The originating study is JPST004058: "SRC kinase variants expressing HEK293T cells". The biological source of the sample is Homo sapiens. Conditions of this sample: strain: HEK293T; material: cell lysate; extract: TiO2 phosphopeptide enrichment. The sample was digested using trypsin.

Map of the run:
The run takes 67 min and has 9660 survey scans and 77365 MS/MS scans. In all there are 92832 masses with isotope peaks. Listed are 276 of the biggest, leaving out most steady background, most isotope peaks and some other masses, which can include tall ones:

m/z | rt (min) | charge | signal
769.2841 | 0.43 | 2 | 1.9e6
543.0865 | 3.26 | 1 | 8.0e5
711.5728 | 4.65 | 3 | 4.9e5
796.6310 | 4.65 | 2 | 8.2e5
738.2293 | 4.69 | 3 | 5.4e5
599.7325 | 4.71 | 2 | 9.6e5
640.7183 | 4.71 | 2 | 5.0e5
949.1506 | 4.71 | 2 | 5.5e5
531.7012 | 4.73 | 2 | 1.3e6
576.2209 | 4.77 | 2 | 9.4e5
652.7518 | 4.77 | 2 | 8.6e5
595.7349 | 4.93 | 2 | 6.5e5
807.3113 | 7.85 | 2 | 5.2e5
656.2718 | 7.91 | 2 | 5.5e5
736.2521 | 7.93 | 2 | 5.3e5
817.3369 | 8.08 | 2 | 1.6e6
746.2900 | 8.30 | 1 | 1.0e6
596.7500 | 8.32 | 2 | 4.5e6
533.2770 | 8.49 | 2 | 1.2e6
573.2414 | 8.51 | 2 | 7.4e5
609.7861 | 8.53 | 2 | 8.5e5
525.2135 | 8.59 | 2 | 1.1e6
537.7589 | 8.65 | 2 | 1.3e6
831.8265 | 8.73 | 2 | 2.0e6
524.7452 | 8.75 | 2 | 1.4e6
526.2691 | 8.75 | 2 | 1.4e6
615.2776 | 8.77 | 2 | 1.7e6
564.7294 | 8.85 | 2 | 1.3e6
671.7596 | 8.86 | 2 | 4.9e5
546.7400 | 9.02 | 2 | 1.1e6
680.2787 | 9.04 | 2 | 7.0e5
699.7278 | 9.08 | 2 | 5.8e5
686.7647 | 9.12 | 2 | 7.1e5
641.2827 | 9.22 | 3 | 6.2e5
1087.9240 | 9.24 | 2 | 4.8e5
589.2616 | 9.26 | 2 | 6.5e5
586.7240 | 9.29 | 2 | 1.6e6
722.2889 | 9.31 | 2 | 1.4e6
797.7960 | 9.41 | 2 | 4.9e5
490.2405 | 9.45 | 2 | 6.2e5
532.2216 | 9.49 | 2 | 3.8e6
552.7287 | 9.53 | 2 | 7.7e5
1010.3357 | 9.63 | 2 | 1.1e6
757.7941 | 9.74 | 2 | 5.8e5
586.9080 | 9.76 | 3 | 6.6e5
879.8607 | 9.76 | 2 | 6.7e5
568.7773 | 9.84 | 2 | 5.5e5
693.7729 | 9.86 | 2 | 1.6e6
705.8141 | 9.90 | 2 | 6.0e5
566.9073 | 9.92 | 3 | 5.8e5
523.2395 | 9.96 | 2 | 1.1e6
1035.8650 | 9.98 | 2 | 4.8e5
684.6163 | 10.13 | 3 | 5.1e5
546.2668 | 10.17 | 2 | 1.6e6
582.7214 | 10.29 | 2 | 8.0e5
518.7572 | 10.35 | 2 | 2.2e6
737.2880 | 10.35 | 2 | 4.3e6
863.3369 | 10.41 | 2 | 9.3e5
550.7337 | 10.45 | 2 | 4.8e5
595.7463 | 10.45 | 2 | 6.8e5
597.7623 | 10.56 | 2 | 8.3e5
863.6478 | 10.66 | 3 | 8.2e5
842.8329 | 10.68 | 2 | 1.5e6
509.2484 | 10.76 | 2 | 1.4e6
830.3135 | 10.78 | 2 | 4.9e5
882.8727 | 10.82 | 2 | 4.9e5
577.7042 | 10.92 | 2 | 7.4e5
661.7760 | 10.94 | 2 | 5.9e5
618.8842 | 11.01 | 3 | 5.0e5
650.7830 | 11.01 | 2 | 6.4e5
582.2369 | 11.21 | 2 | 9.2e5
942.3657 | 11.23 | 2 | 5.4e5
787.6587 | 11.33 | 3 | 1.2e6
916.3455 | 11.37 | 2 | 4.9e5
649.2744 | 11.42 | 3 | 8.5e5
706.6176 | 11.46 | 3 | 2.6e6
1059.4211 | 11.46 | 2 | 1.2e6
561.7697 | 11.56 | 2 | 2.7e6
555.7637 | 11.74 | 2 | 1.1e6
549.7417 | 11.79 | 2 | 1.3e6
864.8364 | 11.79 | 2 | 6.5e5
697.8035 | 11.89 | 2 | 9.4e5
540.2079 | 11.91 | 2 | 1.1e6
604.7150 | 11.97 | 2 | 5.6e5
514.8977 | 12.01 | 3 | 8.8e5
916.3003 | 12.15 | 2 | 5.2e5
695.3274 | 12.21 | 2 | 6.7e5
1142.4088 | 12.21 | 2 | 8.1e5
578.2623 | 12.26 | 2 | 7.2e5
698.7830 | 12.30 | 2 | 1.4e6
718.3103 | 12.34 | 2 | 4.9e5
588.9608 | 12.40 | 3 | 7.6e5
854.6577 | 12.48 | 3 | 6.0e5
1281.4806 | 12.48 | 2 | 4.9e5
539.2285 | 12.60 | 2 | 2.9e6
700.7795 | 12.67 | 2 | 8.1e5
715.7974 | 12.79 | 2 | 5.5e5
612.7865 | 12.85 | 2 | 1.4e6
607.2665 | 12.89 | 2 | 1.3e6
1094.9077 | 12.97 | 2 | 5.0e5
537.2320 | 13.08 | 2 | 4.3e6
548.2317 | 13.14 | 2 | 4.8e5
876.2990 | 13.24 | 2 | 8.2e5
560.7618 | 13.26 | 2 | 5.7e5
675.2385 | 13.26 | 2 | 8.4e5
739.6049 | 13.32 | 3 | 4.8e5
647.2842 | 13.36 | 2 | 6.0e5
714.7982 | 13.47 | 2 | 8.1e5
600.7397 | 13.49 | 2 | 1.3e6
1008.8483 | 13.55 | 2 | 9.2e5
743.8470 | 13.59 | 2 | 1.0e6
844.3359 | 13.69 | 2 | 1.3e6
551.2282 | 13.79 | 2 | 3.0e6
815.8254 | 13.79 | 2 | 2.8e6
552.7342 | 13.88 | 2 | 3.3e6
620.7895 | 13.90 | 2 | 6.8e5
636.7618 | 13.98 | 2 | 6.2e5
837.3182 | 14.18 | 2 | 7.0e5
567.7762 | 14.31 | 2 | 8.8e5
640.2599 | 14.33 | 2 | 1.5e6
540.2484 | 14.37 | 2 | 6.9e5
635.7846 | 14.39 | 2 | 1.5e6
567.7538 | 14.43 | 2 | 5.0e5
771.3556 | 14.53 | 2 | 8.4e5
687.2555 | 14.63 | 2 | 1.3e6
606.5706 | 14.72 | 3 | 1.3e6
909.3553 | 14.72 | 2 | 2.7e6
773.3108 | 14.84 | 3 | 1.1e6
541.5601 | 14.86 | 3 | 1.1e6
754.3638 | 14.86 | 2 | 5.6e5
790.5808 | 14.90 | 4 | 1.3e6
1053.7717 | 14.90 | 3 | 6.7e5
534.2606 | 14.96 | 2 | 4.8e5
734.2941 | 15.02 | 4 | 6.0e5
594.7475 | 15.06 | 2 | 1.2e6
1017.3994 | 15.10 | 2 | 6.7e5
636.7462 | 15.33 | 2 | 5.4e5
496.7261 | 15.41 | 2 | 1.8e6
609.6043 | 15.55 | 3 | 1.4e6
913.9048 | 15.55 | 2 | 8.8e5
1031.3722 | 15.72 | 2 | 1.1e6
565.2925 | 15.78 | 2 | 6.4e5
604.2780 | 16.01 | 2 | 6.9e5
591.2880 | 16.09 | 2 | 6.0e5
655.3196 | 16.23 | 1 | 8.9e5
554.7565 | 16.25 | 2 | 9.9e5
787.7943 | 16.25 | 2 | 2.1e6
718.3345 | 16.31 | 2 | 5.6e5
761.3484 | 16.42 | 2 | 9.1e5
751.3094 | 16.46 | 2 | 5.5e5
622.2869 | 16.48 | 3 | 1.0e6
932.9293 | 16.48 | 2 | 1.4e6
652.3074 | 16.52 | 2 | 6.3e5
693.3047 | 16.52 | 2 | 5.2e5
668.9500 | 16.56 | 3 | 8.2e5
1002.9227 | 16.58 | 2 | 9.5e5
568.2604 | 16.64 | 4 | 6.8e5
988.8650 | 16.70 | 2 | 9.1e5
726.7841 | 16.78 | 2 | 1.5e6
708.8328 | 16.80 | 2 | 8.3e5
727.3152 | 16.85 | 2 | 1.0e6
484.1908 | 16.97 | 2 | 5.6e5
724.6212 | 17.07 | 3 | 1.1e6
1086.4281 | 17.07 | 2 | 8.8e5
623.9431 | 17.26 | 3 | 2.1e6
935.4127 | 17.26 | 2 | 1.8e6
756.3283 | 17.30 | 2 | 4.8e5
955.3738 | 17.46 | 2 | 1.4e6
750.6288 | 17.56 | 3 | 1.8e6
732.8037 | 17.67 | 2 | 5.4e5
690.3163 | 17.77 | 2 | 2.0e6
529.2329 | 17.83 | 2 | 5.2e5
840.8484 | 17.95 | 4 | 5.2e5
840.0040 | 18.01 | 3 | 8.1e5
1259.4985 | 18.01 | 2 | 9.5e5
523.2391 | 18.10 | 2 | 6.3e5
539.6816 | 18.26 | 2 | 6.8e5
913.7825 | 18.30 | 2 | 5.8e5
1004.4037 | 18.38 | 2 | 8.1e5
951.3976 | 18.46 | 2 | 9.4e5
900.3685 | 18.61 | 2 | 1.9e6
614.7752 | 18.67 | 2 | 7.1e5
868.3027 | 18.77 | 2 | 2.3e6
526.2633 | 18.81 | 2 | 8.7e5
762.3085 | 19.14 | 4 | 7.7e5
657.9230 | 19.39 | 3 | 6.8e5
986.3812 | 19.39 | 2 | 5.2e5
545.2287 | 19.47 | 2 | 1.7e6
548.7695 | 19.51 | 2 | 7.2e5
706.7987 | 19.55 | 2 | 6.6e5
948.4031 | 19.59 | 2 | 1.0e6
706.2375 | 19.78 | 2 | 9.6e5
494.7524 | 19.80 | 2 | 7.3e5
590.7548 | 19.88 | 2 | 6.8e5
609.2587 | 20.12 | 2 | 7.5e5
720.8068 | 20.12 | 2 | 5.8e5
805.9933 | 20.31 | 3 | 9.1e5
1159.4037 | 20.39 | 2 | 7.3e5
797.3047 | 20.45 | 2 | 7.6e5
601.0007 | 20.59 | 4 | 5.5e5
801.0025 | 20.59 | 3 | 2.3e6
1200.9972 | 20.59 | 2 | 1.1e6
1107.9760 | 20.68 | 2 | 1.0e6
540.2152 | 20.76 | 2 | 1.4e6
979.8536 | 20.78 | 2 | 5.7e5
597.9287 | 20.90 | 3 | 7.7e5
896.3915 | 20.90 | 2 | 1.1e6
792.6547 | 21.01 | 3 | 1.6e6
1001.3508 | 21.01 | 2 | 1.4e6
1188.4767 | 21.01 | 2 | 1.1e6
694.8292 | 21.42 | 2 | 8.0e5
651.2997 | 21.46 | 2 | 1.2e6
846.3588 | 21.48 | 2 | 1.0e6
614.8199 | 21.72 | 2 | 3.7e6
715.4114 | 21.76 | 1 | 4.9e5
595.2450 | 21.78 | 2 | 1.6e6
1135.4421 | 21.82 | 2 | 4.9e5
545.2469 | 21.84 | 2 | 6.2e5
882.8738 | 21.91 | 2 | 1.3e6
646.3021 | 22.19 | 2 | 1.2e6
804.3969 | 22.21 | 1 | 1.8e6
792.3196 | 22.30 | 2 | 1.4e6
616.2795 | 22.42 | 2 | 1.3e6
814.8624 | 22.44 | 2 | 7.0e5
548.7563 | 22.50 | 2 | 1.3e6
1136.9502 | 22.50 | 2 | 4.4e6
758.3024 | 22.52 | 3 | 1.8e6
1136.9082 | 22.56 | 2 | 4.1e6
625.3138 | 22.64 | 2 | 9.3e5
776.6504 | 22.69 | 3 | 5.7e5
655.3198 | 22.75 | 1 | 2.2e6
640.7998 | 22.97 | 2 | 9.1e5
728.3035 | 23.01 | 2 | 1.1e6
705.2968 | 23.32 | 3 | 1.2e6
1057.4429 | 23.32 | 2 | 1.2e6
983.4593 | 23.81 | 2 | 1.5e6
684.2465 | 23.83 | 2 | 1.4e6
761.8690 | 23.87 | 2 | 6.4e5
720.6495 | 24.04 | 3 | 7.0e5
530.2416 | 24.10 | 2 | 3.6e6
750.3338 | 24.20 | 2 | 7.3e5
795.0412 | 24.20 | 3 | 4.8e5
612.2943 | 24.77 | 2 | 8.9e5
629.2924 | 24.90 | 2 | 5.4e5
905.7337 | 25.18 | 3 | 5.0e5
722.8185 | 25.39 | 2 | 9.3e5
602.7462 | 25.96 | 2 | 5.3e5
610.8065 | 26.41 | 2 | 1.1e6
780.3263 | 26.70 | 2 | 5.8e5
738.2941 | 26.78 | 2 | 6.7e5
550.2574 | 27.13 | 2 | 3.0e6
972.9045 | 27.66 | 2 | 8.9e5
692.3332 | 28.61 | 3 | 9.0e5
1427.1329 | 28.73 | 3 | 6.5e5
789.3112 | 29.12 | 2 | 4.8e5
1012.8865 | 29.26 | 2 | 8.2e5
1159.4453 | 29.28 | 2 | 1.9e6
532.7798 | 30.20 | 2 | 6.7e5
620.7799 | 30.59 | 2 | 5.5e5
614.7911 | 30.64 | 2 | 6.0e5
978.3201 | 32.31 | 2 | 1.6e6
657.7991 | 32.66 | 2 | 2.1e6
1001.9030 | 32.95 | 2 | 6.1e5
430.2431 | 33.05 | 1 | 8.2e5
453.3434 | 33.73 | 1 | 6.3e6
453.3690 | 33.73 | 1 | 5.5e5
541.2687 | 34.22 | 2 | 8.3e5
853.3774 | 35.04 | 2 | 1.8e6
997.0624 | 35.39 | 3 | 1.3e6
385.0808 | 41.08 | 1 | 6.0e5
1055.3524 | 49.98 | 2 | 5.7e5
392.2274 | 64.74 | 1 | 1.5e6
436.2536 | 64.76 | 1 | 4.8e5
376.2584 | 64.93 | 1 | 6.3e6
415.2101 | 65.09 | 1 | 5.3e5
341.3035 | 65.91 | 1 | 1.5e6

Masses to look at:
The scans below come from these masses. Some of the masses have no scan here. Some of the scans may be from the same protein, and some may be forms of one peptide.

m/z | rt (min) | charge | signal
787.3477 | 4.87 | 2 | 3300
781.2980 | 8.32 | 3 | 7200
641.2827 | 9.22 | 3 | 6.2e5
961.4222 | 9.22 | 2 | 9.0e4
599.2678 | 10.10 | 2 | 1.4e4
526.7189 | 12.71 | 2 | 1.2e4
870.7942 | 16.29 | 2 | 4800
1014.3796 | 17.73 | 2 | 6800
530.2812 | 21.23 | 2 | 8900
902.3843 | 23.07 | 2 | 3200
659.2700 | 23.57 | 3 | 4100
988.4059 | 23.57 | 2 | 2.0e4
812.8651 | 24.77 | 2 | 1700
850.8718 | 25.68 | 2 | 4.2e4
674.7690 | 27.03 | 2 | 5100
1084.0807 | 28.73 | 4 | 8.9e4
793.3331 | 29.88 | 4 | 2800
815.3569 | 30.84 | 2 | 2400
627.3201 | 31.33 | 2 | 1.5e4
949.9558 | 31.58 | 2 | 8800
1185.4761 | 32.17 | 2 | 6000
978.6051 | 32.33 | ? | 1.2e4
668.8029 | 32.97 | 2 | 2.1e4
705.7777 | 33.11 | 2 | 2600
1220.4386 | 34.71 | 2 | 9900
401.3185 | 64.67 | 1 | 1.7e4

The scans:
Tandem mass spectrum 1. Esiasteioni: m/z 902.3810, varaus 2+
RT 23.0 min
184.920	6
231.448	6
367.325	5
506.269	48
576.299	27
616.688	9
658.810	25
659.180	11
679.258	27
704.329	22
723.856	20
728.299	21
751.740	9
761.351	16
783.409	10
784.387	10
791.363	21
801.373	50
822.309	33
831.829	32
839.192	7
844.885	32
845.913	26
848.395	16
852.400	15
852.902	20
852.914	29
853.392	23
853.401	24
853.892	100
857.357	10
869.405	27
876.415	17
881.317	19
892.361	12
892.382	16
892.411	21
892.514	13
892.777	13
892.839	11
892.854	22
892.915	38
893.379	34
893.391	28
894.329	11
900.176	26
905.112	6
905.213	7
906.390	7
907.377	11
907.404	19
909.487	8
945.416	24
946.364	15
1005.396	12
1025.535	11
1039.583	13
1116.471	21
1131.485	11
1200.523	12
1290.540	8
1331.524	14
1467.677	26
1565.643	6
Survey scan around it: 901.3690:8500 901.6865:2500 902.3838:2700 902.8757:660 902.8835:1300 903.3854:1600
Candidate: THSTSSSLGSGES[Phospho]PFSR - secure
Protein: Protein NDRG3 (NDRG3, Q9UGV2)
Assigned peaks: 506.269 y4, 946.364 y8, 1116.471 y10 +LG, 1290.540 y12 +SS, 1565.643 y15 +STS, 801.373 b8, 945.416 b10 +GS, 1131.485 b12 +GE, 704.329 y6-H3PO4, 761.351 y7-H3PO4, 848.395 y8-H3PO4, 1467.677 y15-H3PO4, 1200.523 b13-H3PO4, 853.392 p-H3PO4++, 893.379 p-H2O++

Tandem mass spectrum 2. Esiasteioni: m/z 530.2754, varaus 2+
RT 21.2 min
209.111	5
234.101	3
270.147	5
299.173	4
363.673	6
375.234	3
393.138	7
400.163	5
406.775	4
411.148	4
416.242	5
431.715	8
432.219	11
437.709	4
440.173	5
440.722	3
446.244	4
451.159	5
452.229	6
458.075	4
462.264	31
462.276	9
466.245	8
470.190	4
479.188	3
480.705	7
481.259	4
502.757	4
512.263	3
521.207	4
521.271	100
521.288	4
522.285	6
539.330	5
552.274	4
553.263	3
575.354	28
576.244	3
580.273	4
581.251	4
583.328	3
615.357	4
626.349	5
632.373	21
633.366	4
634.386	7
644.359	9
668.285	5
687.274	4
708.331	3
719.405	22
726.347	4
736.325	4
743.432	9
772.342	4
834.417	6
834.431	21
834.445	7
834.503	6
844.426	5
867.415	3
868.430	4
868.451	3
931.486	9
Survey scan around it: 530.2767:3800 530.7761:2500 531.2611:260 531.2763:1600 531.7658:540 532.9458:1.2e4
Candidate: QPDSGISSIR - secure
Protein: Dolichyl-diphosphooligosaccharide--protein glycosyltransferase subunit 1 (RPN1, P04843)
Assigned peaks: 375.234 y3 +SIR, 462.264 y4 +S, 575.354 y5 +I, 632.373 y6 +G, 719.405 y7 +S, 834.431 y8 +D, 931.486 y9 +P, 466.245 y9++, 772.342 b8, 411.148 b4-NH3, 580.273 b6-H2O, 581.251 b6-NH3, 668.285 b7-NH3, 867.415 b9-H2O, 521.271 p-H2O++

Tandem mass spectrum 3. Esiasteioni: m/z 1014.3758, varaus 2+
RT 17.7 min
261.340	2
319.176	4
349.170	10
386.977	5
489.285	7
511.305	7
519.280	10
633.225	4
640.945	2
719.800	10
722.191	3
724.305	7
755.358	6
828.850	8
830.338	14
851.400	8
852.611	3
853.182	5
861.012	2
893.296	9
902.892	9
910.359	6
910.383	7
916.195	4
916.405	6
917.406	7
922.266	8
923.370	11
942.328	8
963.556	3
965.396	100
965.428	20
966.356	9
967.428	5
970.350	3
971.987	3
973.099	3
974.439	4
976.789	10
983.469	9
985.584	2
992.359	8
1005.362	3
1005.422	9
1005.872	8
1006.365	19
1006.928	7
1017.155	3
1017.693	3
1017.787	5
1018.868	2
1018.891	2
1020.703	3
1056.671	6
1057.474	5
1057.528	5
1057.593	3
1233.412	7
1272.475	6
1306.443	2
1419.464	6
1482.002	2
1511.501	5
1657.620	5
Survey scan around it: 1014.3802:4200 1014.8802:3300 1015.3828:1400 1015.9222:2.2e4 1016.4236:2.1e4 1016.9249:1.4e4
Candidate: S[Phospho]RVVSDADDS[Phospho]DSDAVSDK - uncertain; alternatively S[Phospho]RVVSDADDSDS[Phospho]DAVSDK - outside chance; alternatively SRVVS[Phospho]DADDS[Phospho]DSDAVSDK - outside chance; alternatively SRVVS[Phospho]DADDSDS[Phospho]DAVSDK - outside chance
The site of the modification is ambiguous.
Protein: Protein IWS1 homolog (IWS1, Q96ST2)
Assigned peaks (best match): 349.170 y3 +SDK, 519.280 y5 +AV, 1233.412 y11, 1419.464 y13 +DA, 724.305 b6, 910.359 b8 +AD, 511.305 b5-H3PO4, 965.396 p-H3PO4++, 1005.362 p-H2O++, 1005.872 p-NH3++, 1006.365 p-NH3++ M+1

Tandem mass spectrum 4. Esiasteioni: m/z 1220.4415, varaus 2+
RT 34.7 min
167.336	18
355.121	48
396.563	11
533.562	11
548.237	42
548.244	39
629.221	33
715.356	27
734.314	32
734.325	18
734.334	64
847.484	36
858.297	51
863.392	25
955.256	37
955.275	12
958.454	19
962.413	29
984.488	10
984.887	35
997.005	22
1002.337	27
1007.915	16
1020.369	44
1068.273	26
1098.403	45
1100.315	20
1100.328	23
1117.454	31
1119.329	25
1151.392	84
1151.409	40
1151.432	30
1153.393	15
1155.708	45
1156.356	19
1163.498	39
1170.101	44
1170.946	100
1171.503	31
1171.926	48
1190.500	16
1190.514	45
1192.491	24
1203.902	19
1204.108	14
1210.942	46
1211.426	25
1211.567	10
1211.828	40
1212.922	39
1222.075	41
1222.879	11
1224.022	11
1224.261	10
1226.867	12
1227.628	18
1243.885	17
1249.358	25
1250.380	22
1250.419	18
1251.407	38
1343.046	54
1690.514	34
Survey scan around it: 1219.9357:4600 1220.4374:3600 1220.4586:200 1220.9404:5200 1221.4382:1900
Candidate: no confident match

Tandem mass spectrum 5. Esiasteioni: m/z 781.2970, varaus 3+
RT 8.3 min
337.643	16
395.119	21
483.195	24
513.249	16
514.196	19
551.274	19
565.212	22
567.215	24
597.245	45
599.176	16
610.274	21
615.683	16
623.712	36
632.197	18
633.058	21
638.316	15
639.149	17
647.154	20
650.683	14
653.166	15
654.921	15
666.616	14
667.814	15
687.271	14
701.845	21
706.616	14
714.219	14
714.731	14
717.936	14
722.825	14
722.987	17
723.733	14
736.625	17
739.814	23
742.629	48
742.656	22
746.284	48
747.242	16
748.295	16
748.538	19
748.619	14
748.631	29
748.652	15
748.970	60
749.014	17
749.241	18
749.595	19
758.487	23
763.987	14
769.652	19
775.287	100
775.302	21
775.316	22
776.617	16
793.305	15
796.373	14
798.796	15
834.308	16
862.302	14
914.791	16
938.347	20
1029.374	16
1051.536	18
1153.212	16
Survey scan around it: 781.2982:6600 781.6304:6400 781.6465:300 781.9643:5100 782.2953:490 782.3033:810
Candidate: ERS[Phospho]RT[Phospho]GSES[Phospho]SQTGTSTTSSR - outside chance; alternatively ERS[Phospho]RTGS[Phospho]ESS[Phospho]QTGTSTTSSR - outside chance; alternatively ERS[Phospho]RTGSES[Phospho]S[Phospho]QTGTSTTSSR - outside chance; alternatively ERS[Phospho]RT[Phospho]GSESS[Phospho]QTGTSTTSSR - outside chance
The site of the modification is ambiguous.
Protein: Eukaryotic translation initiation factor 4B (EIF4B, P23588), if the peptide is right
Assigned peaks (best match): 551.274 y5, 638.316 y6 +S, 796.373 y8 +GT, 513.249 y10++ +QT, 748.295 y14++, 615.683 b9++, 483.195 b8-H3PO4++, 650.683 b10-NH3++, 714.219 b11-H2O++, 748.631 p-H3PO4+++, 775.287 p-H2O+++, 748.970 p-H3PO4+++ M+1

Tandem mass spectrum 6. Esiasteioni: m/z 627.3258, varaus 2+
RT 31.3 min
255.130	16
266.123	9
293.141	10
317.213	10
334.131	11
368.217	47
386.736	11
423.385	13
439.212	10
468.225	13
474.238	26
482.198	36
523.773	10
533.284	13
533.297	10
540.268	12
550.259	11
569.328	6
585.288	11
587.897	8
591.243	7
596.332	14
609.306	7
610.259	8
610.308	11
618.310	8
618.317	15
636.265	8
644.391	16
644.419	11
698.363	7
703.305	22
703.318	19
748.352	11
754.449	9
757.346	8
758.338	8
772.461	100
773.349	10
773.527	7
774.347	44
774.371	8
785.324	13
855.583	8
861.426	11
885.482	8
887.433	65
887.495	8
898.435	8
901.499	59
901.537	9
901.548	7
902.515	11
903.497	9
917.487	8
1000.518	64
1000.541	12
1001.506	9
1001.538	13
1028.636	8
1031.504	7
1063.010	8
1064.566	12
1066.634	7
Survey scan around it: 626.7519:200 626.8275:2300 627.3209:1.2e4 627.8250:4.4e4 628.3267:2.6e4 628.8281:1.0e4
Candidate: no confident match

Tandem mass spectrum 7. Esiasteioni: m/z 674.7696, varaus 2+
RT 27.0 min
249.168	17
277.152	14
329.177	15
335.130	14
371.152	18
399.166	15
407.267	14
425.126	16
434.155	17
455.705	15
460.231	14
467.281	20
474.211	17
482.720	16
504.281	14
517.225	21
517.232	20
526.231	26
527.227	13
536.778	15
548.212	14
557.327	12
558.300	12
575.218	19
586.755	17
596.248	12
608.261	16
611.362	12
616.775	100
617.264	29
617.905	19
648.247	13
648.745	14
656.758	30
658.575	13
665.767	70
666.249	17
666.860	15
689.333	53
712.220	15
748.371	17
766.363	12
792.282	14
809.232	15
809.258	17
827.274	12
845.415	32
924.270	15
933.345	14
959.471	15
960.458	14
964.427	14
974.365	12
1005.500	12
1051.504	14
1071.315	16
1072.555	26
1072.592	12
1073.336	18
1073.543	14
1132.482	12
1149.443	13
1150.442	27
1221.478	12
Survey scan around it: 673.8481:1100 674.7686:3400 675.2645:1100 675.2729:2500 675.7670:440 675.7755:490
Candidate: QASES[Phospho]EDDFIK - probable; alternatively QAS[Phospho]ESEDDFIK - outside chance
The site of the modification is ambiguous.
Protein: Ubinuclein-1 (UBN1, Q9NPG3)
Assigned peaks (best match): 407.267 y3 +FIK, 766.363 y6 +EDD, 933.345 y7 +S[Phospho], 1149.443 y9 +SE, 575.218 y9++, 712.220 b6, 504.281 y4-H2O, 964.427 y8-H3PO4, 482.720 y8-H3PO4++, 526.231 y9-H3PO4++, 809.232 b7-H2O, 924.270 b8-H2O, 1071.315 b9-H2O, 665.767 p-H2O++, 666.249 p-NH3++

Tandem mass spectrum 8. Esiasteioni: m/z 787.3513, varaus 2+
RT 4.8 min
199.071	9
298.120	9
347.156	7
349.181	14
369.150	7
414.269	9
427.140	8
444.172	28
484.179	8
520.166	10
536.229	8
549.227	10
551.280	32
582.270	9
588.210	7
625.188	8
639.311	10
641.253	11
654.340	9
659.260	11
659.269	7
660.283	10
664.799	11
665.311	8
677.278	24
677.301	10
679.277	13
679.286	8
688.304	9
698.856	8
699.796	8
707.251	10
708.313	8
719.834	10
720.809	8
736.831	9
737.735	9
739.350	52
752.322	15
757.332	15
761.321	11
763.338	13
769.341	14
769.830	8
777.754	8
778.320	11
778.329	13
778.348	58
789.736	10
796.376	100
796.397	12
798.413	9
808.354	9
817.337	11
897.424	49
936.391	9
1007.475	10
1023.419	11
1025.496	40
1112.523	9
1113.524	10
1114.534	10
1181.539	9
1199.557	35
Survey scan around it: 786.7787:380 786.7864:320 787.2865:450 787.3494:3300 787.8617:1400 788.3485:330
Candidate: TGSESSQTGTSTTSSR - secure
Protein: Eukaryotic translation initiation factor 4B (EIF4B, P23588)
Assigned peaks: 349.181 y3 +SSR, 551.280 y5 +TT, 739.350 y7 +TS, 796.376 y8 +G, 897.424 y9 +T, 1025.496 y10 +Q, 1112.523 y11 +S, 1199.557 y12 +S, 664.799 y13++ +E, 708.313 y14++ +S, 736.831 y15++ +G, 677.278 b7, 778.320 b8 +T, 936.391 b10 +GT, 1023.419 b11 +S, 1007.475 y10-H2O, 1181.539 y12-H2O, 699.796 y14-NH3++, 444.172 b5-H2O, 659.260 b7-H2O, 817.337 b9-H2O, 778.348 p-H2O++, 347.156 TGTS internal, 1113.524 y11 M+1, 1114.534 y11 M+2

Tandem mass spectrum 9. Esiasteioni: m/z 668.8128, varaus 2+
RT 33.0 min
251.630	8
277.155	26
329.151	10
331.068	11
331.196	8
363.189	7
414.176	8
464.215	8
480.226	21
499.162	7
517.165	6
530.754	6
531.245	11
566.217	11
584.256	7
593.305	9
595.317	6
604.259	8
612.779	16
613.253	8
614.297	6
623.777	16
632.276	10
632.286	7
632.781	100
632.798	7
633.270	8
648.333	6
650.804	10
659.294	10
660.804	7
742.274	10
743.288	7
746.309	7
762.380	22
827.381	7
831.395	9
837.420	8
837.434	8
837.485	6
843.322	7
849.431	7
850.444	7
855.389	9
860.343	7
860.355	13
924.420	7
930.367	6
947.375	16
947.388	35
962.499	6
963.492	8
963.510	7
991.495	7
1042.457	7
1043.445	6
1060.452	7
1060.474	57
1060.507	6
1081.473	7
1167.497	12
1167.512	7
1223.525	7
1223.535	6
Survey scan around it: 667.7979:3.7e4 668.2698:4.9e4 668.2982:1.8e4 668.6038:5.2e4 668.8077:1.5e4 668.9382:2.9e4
Candidate: IYISNTFS[Phospho]PSK - probable; alternatively IYISNT[Phospho]FSPSK - outside chance
The site of the modification is ambiguous.
Protein: SWI/SNF-related matrix-associated actin-dependent regulator of chromatin subfamily D member 2 (SMARCD2, Q92925)
Assigned peaks (best match): 331.196 y3 +PSK, 746.309 y6 +TFS[Phospho], 860.355 y7 +N, 947.388 y8 +S, 1060.474 y9 +I, 1223.535 y10 +Y, 277.155 b2 +IY, 648.333 y6-H3PO4, 762.380 y7-H3PO4, 843.322 y7-NH3, 930.367 y8-NH3, 962.499 y9-H3PO4, 1042.457 y9-H2O, 1043.445 y9-NH3, 499.162 FS[Phospho]PS internal, 963.510 y9-H3PO4 M+1

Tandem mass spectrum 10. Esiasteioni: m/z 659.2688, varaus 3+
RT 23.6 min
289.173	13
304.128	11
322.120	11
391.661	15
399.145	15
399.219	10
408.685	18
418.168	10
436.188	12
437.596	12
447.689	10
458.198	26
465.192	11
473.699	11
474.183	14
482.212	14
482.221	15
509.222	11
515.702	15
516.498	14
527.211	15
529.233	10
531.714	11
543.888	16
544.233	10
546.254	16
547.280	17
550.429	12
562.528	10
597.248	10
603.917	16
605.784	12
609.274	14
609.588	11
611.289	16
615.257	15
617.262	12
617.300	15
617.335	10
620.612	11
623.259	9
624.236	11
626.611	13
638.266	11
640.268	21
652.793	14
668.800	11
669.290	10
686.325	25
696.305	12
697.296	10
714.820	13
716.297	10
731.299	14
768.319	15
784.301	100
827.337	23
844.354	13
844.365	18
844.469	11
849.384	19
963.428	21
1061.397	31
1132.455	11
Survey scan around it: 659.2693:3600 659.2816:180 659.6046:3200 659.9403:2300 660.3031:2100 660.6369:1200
Candidate: QASEQNWANYS[Phospho]AEQNR - probable
Protein: Gap junction alpha-1 protein (GJA1, P17302)
Assigned peaks: 546.254 y4, 617.300 y5 +A, 784.301 y6 +S[Phospho], 474.183 y7++ +Y, 1061.397 y8 +N, 1132.455 y9 +A, 544.233 b5, 844.354 b7 +NW, 529.233 y4-NH3, 686.325 y6-H3PO4, 849.384 y7-H3PO4, 963.428 y8-H3PO4, 482.221 y8-H3PO4++, 399.145 b4-NH3, 527.211 b5-NH3, 640.268 b6-H2O, 827.337 b7-NH3, 626.611 p-H3PO4+++

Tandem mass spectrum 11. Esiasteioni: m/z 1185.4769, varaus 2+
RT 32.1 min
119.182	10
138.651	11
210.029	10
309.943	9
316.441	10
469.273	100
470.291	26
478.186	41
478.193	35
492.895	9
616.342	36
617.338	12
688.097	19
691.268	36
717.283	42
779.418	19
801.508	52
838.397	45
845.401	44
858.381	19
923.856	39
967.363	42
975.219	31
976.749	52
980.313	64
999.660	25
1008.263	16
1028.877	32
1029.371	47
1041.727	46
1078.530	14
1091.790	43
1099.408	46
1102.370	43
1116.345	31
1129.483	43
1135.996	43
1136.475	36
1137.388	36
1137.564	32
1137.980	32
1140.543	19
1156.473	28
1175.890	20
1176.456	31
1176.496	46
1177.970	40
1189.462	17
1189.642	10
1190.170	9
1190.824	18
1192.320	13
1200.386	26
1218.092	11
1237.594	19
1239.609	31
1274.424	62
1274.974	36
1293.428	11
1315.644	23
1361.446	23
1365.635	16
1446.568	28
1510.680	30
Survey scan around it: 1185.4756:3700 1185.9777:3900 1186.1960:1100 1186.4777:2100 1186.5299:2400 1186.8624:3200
Candidate: FNSESES[Phospho]GSEASSPDYFGPPAK - outside chance; alternatively FNSES[Phospho]ESGSEASSPDYFGPPAK - outside chance; alternatively FNSESESGS[Phospho]EASSPDYFGPPAK - outside chance; alternatively FNSESESGSEAS[Phospho]SPDYFGPPAK - outside chance
The site of the modification is ambiguous.
Protein: HIRA-interacting protein 3 (HIRIP3, Q9BW71)
Assigned peaks (best match): 469.273 y5, 616.342 y6 +F, 779.418 y7 +Y, 1078.530 y10 +SPD, 1365.635 y13 +EAS, 478.193 b4, 1116.345 b10-H2O, 1274.424 b12-H2O, 1361.446 b13-H2O, 1136.475 p-H3PO4++, 1176.456 p-H2O++

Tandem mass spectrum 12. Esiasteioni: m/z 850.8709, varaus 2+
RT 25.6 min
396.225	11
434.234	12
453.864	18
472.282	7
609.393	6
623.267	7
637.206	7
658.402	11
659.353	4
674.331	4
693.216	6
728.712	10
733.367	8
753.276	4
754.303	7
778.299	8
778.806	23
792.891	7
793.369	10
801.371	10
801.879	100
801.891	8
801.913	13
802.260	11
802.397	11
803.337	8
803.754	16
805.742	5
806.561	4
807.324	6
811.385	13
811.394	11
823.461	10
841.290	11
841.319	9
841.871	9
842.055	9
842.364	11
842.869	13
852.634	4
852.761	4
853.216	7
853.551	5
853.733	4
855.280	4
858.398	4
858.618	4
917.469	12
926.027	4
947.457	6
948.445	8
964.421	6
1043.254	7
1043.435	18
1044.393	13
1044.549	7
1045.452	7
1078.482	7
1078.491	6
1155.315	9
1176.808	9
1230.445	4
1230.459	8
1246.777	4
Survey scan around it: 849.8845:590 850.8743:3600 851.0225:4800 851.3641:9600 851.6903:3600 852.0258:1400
Candidate: RGS[Phospho]LEMSSDGEPLSR - favoured
Protein: Zinc finger protein AEBP2 (AEBP2, Q6ZN18), if the peptide is right
Assigned peaks: 472.282 y4, 947.457 y9, 1078.482 y10 +M, 623.267 b5, 754.303 b6 +M, 841.319 b7 +S, 801.879 p-H3PO4++, 841.871 p-H2O++, 842.364 p-NH3++, 842.869 p-NH3++ M+1

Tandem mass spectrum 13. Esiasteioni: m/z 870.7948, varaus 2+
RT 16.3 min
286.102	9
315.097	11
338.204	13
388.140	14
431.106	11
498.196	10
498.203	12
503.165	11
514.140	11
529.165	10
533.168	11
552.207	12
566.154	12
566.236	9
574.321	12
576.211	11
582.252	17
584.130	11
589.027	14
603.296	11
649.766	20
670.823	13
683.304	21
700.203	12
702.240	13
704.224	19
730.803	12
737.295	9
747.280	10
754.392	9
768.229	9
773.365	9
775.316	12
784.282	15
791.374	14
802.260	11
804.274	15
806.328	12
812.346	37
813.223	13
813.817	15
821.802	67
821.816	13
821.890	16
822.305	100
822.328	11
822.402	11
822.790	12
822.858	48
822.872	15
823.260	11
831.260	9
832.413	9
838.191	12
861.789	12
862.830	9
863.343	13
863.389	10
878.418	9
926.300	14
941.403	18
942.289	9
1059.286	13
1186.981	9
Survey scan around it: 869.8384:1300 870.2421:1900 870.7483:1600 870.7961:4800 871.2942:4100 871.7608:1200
Candidate: DS[Phospho]EGDDTEETEDYR - favoured; alternatively DSEGDDT[Phospho]EETEDYR - outside chance
The site of the modification is ambiguous.
Protein: Bcl-2-associated transcription factor 1 (BCLAF1, Q9NYF8), if the peptide is right
Assigned peaks (best match): 582.252 y4, 683.304 y5 +T, 812.346 y6 +E, 941.403 y7 +E, 584.130 b5, 804.274 y13-H2O++, 831.260 b8-H3PO4, 821.802 p-H3PO4++, 861.789 p-H2O++, 822.305 p-H3PO4++ M+1

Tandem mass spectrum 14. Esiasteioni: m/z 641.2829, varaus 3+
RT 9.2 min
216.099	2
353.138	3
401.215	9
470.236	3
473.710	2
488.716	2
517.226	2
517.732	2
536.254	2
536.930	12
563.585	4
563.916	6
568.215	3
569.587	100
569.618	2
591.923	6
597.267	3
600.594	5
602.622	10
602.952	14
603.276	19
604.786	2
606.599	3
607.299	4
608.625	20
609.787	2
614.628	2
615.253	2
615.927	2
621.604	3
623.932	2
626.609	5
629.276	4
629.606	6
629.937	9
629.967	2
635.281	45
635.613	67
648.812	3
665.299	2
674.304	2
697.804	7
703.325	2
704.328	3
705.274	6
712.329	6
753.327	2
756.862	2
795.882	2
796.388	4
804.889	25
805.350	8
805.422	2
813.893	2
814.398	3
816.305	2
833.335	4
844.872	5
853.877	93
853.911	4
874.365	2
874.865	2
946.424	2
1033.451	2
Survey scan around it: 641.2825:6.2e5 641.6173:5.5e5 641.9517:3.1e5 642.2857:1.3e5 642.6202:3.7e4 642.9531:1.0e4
Candidate: NTPSQHSHSIQHS[Phospho]PER - secure
Protein: Bcl-2-associated transcription factor 1 (BCLAF1, Q9NYF8)
Assigned peaks: 401.215 y3 +PER, 568.215 y4 +S[Phospho], 705.274 y5 +H, 353.138 y5++, 833.335 y6 +Q, 946.424 y7 +I, 473.710 y7++, 1033.451 y8 +S, 517.226 y8++, 629.276 y10++ +SH, 697.804 y11++ +H, 805.350 y13++ +SQ, 853.877 y14++ +P, 569.587 y14+++, 216.099 b2 +NT, 665.299 b6, 488.716 b9++ +SHS, 874.365 b15++, 470.236 y4-H3PO4, 607.299 y5-H3PO4, 816.305 y6-NH3, 648.812 y11-H3PO4++, 753.327 y12-NH3++, 804.889 y14-H3PO4++, 844.872 y14-H2O++, 536.254 b10-H2O++, 712.329 b13-H3PO4++, 608.625 p-H3PO4+++, 635.281 p-H2O+++, 635.613 p-NH3+++, 674.304 PSQHSH internal, 517.732 y8++ M+1, 874.865 b15++ M+1

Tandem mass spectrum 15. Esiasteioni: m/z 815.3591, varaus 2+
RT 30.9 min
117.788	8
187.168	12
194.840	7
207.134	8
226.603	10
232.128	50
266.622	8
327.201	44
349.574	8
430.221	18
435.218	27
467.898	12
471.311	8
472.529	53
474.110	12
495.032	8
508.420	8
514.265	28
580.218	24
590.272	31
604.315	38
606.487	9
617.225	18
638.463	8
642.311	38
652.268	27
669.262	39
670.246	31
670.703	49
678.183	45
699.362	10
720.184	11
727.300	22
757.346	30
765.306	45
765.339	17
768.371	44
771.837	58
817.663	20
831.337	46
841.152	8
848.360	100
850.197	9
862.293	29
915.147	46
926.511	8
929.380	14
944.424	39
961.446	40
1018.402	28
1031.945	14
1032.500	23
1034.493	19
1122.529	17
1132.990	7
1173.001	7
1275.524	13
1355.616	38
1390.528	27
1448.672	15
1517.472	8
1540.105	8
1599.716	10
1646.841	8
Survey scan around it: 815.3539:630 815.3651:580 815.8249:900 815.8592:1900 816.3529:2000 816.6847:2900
Candidate: SPGLY[Phospho]AIEEGEQEK - probable
Protein: Nuclear exosome regulator NRDE2 (NRDE2, Q9H7Z3)
Assigned peaks: 590.272 y5, 848.360 y7 +EE, 961.446 y8 +I, 1275.524 y10 +Y[Phospho]A, 771.837 y13++ +PGL, 669.262 b6, 831.337 y7-NH3, 944.424 y8-NH3, 580.218 b5-H2O

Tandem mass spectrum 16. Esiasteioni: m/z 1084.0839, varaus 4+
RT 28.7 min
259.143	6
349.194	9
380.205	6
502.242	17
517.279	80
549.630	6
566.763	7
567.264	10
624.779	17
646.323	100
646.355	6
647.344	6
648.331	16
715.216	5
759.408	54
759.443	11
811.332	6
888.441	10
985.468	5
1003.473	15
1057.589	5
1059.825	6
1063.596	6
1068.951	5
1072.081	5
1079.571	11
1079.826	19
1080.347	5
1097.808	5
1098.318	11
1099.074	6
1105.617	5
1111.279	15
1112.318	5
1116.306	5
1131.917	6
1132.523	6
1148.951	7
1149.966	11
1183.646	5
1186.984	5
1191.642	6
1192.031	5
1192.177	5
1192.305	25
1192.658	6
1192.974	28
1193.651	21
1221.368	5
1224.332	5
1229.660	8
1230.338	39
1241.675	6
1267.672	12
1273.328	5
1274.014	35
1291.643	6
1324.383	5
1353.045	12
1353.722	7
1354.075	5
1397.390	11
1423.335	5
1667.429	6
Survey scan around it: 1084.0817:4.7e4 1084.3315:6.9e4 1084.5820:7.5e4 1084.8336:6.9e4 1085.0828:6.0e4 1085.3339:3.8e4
Candidate: none found

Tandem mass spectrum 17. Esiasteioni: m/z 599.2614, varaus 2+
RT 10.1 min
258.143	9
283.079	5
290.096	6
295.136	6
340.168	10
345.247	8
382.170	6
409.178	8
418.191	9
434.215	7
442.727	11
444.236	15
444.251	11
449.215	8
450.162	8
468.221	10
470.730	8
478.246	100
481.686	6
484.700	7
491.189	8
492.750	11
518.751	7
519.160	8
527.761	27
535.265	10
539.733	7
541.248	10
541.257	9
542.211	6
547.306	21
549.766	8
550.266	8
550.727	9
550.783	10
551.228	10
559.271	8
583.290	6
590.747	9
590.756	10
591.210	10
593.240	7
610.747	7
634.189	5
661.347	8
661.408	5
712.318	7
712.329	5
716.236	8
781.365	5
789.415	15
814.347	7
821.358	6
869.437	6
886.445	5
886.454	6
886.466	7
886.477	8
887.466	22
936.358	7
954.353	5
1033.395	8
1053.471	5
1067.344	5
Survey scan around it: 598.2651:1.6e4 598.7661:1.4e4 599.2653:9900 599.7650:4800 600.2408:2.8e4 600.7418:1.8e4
Candidate: GSS[Phospho]PQNTTTPK - probable
Protein: Inverted formin-2 (INF2, Q27J81)
Assigned peaks: 547.306 y5, 661.347 y6 +N, 789.415 y7 +Q, 886.466 y8 +P, 1053.471 y9 +S[Phospho], 954.353 b9, 869.437 y8-NH3, 478.246 y9-H3PO4++, 519.160 b5-H2O, 634.189 b6-NH3, 936.358 b9-H2O, 1033.395 b10-H2O, 550.266 p-H3PO4++, 590.747 p-NH3++, 418.191 NTTT internal

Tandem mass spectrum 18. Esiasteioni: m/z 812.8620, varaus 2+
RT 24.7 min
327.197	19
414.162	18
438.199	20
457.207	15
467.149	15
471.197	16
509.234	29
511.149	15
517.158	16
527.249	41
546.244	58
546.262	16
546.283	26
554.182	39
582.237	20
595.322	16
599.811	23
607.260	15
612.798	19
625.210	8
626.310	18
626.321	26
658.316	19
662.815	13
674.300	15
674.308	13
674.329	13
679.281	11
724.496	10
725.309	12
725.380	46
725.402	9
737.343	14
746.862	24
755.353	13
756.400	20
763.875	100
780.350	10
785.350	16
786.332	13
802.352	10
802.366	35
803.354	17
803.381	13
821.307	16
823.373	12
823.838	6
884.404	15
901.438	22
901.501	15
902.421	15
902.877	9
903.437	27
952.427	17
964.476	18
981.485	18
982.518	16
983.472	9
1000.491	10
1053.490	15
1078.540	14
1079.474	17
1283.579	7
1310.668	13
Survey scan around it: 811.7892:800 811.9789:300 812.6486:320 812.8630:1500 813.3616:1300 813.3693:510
Candidate: ALSDS[Phospho]AVVQQPNC[Carbamidomethyl]R - favoured; alternatively ALS[Phospho]DSAVVQQPNC[Carbamidomethyl]R - outside chance
The site of the modification is ambiguous.
Protein: AF4/FMR2 family member 3 (AFF3, P51826)
Assigned peaks (best match): 546.244 y4, 674.300 y5 +Q, 802.366 y6 +Q, 901.438 y7 +V, 1000.491 y8 +V, 554.182 b5, 625.210 b6 +A, 823.373 b8 +VV, 1079.474 b10 +QQ, 785.350 y6-NH3, 884.404 y7-NH3, 983.472 y8-NH3, 527.249 b6-H3PO4, 626.310 b7-H3PO4, 725.380 b8-H3PO4, 981.485 b10-H3PO4, 1078.540 b11-H3PO4, 763.875 p-H3PO4++

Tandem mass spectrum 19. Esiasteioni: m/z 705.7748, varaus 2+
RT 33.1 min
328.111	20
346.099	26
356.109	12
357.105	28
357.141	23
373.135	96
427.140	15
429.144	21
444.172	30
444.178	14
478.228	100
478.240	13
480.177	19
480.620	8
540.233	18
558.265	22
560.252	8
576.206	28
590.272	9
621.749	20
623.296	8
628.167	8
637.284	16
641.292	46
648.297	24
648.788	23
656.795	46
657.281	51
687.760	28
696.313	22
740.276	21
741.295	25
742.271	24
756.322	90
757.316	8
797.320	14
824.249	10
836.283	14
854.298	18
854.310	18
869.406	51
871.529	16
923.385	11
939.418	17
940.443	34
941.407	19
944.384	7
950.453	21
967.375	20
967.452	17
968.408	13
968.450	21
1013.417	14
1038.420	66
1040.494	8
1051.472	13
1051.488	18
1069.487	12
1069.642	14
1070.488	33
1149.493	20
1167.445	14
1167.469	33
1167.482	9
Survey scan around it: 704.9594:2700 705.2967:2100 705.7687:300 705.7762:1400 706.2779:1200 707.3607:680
Candidate: DQEALDYFS[Phospho]DK - secure
Protein: Bcl-2-associated transcription factor 1 (BCLAF1, Q9NYF8)
Assigned peaks: 429.144 y3 +S[Phospho]DK, 576.206 y4 +F, 854.298 y6 +DY, 967.375 y7 +L, 1038.420 y8 +A, 1167.469 y9 +E, 373.135 b3 +DQE, 444.172 b4 +A, 478.228 y4-H3PO4, 641.292 y5-H3PO4, 756.322 y6-H3PO4, 836.283 y6-H2O, 869.406 y7-H3PO4, 940.443 y8-H3PO4, 1069.487 y9-H3PO4, 356.109 b3-NH3, 427.140 b4-NH3, 540.233 b5-NH3, 656.795 p-H3PO4++

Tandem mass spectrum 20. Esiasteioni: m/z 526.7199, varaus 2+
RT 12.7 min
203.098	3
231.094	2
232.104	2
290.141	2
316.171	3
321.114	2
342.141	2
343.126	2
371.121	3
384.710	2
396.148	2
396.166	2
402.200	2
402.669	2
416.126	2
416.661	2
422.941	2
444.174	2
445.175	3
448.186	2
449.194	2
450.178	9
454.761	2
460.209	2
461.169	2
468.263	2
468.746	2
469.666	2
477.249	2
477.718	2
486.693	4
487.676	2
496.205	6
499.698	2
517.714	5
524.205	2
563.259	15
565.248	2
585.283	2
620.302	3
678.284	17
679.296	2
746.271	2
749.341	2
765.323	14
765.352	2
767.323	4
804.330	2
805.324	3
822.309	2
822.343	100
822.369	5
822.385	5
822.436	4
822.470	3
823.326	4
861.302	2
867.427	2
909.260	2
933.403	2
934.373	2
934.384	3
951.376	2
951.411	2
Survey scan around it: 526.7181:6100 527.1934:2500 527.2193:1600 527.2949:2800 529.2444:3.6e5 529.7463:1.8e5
Candidate: TEGSDLC[Carbamidomethyl]DR - secure
Protein: Dolichyl-diphosphooligosaccharide--protein glycosyltransferase subunit 1 (RPN1, P04843)
Assigned peaks: 290.141 y2 +DR, 450.178 y3 +C[Carbamidomethyl], 563.259 y4 +L, 678.284 y5 +D, 765.323 y6 +S, 822.343 y7 +G, 951.376 y8 +E, 231.094 b2 +TE, 804.330 y7-H2O, 805.324 y7-NH3, 402.669 y7-H2O++, 934.373 y8-NH3, 517.714 p-H2O++

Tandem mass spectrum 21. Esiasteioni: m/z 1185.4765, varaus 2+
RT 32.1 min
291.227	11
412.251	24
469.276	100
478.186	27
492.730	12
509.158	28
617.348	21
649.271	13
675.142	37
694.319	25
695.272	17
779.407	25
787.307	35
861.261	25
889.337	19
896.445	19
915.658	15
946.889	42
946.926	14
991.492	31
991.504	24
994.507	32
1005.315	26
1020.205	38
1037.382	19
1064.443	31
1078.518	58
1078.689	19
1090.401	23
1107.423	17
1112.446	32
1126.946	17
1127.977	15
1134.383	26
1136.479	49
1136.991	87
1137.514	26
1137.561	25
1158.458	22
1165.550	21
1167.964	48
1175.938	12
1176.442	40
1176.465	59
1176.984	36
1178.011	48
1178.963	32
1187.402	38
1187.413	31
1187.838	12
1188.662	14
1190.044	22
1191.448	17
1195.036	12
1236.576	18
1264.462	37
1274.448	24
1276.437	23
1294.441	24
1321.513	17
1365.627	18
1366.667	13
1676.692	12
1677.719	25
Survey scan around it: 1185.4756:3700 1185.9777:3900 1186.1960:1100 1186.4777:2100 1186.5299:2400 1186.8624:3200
Candidate: FNSESES[Phospho]GSEASSPDYFGPPAK - uncertain; alternatively FNSESESGS[Phospho]EASSPDYFGPPAK - outside chance; alternatively FNSES[Phospho]ESGSEASSPDYFGPPAK - outside chance
The site of the modification is ambiguous.
Protein: HIRA-interacting protein 3 (HIRIP3, Q9BW71)
Assigned peaks (best match): 412.251 y4, 469.276 y5 +G, 779.407 y7 +YF, 991.492 y9 +PD, 1078.518 y10 +S, 1165.550 y11 +S, 1236.576 y12 +A, 1365.627 y13 +E, 1676.692 y16 +S[Phospho]GS, 946.889 y18++ +SE, 478.186 b4, 861.261 b7 +SES[Phospho], 1005.315 b9 +GS, 1134.383 b10 +E, 1107.423 b11-H3PO4, 1187.402 b11-H2O, 1136.479 p-H3PO4++, 1176.465 p-H2O++, 1176.984 p-NH3++

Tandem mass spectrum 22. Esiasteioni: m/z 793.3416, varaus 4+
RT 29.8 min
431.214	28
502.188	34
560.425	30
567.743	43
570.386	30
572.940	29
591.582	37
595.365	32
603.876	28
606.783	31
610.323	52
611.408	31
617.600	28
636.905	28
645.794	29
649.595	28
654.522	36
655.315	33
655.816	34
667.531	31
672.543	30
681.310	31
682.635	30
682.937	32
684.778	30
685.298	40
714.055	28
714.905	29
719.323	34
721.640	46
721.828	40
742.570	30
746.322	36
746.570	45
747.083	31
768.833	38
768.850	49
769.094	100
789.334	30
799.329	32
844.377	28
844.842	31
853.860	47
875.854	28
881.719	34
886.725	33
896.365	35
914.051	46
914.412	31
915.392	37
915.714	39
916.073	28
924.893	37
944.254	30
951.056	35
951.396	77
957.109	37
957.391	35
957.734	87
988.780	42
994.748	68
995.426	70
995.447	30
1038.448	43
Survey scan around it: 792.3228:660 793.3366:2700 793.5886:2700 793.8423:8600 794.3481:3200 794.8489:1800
Candidate: STLESEKPGS[Phospho]PEAAETS[Phospho]PPSNIIDHC[Carbamidomethyl]EK - uncertain; alternatively STLESEKPGS[Phospho]PEAAET[Phospho]SPPSNIIDHC[Carbamidomethyl]EK - outside chance; alternatively STLES[Phospho]EKPGSPEAAETS[Phospho]PPSNIIDHC[Carbamidomethyl]EK - outside chance
The site of the modification is ambiguous.
Protein: Remodeling and spacing factor 1 (RSF1, Q96T23)
Assigned peaks (best match): 606.783 y10++, 655.315 y11++ +P, 789.334 y13++ +TS[Phospho], 853.860 y14++ +E, 924.893 y16++ +AA, 799.329 y21+++, 914.051 y24+++ +SEK, 994.748 y26+++ +LE, 746.322 y26++++, 431.214 b4, 844.842 y14-H2O++, 768.850 p-H3PO4++++, 655.816 y11++ M+1, 746.570 y26++++ M+1, 769.094 p-H3PO4++++ M+1

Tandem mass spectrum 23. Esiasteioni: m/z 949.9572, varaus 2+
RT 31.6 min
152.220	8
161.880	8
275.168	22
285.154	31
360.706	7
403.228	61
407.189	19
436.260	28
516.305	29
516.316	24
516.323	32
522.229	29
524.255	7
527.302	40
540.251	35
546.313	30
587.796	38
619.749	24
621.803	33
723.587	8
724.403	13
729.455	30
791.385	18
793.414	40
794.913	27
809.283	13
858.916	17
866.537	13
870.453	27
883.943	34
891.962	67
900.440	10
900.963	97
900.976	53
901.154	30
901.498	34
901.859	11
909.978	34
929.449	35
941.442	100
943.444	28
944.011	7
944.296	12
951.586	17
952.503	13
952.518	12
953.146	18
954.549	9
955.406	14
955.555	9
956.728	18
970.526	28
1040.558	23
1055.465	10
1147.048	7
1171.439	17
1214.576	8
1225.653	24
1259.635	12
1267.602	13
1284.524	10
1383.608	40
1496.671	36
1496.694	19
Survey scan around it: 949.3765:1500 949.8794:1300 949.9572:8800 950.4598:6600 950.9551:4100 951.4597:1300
Candidate: [Gln->pyro-Glu]-QAQTQTS[Phospho]PEHLVLQQK - uncertain; alternatively [Gln->pyro-Glu]-QAQTQT[Phospho]SPEHLVLQQK - outside chance; alternatively [Gln->pyro-Glu]-QAQT[Phospho]QTSPEHLVLQQK - outside chance
The site of the modification is ambiguous.
Protein: Cip1-interacting zinc finger protein (CIZ1, Q9ULV3)
Assigned peaks (best match): 275.168 y2 +QK, 403.228 y3 +Q, 516.316 y4 +L, 546.313 y9++, 858.916 y14++, 540.251 b5, 1171.439 b10, 1284.524 b11 +L, 1383.608 b12 +V, 1496.671 b13 +L, 522.229 b5-H2O, 900.963 p-H3PO4++, 941.442 p-NH3++

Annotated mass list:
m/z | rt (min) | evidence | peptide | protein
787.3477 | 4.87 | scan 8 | TGSESSQTGTSTTSSR | EIF4B
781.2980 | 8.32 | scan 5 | ERS[Phospho]RT[Phospho]GSES[Phospho]SQTGTSTTSSR (only a guess) | EIF4B, if the peptide is right
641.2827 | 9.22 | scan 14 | NTPSQHSHSIQHS[Phospho]PER | BCLAF1
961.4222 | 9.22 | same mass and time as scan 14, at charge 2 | NTPSQHSHSIQHS[Phospho]PER | BCLAF1
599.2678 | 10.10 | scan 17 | GSS[Phospho]PQNTTTPK | INF2
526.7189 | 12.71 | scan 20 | TEGSDLC[Carbamidomethyl]DR | RPN1
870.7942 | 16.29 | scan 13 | DS[Phospho]EGDDTEETEDYR (uncertain) | BCLAF1, if the peptide is right
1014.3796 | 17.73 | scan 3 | S[Phospho]RVVSDADDS[Phospho]DSDAVSDK (site uncertain) | IWS1
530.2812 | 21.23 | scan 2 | QPDSGISSIR | RPN1
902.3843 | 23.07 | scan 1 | THSTSSSLGSGES[Phospho]PFSR | NDRG3
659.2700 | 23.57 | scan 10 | QASEQNWANYS[Phospho]AEQNR | GJA1
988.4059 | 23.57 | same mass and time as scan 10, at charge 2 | QASEQNWANYS[Phospho]AEQNR | GJA1
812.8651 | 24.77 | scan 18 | ALSDS[Phospho]AVVQQPNC[Carbamidomethyl]R (site uncertain) | AFF3
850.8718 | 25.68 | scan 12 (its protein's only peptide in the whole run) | RGS[Phospho]LEMSSDGEPLSR (uncertain) | AEBP2, if the peptide is right (rests on one peptide)
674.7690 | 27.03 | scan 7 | QASES[Phospho]EDDFIK (site uncertain) | UBN1
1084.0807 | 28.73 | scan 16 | unassigned | -
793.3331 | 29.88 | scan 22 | STLESEKPGS[Phospho]PEAAETS[Phospho]PPSNIIDHC[Carbamidomethyl]EK (site uncertain) | RSF1
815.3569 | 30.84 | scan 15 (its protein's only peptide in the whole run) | SPGLY[Phospho]AIEEGEQEK | NRDE2 (rests on one peptide)
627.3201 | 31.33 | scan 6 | unassigned | -
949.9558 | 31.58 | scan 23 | [Gln->pyro-Glu]-QAQTQTS[Phospho]PEHLVLQQK (site uncertain) | CIZ1
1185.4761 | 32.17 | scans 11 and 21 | FNSESES[Phospho]GSEASSPDYFGPPAK (site uncertain) | HIRIP3
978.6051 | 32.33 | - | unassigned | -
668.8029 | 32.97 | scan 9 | IYISNTFS[Phospho]PSK (site uncertain) | SMARCD2
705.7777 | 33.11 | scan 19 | DQEALDYFS[Phospho]DK | BCLAF1
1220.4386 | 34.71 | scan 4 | unassigned | -
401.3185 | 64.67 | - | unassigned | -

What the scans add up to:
- Scans 2 and 20: 2 peptides of Dolichyl-diphosphooligosaccharide--protein glycosyltransferase subunit 1 (RPN1, P04843). These scans cover residues 269-278 and 539-547 of its 607 residues.
- Scans 14 and 19: 2 peptides of Bcl-2-associated transcription factor 1 (BCLAF1, Q9NYF8). These scans cover residues 256-271 and 377-387 of its 920 residues. Scan 13 may belong here too.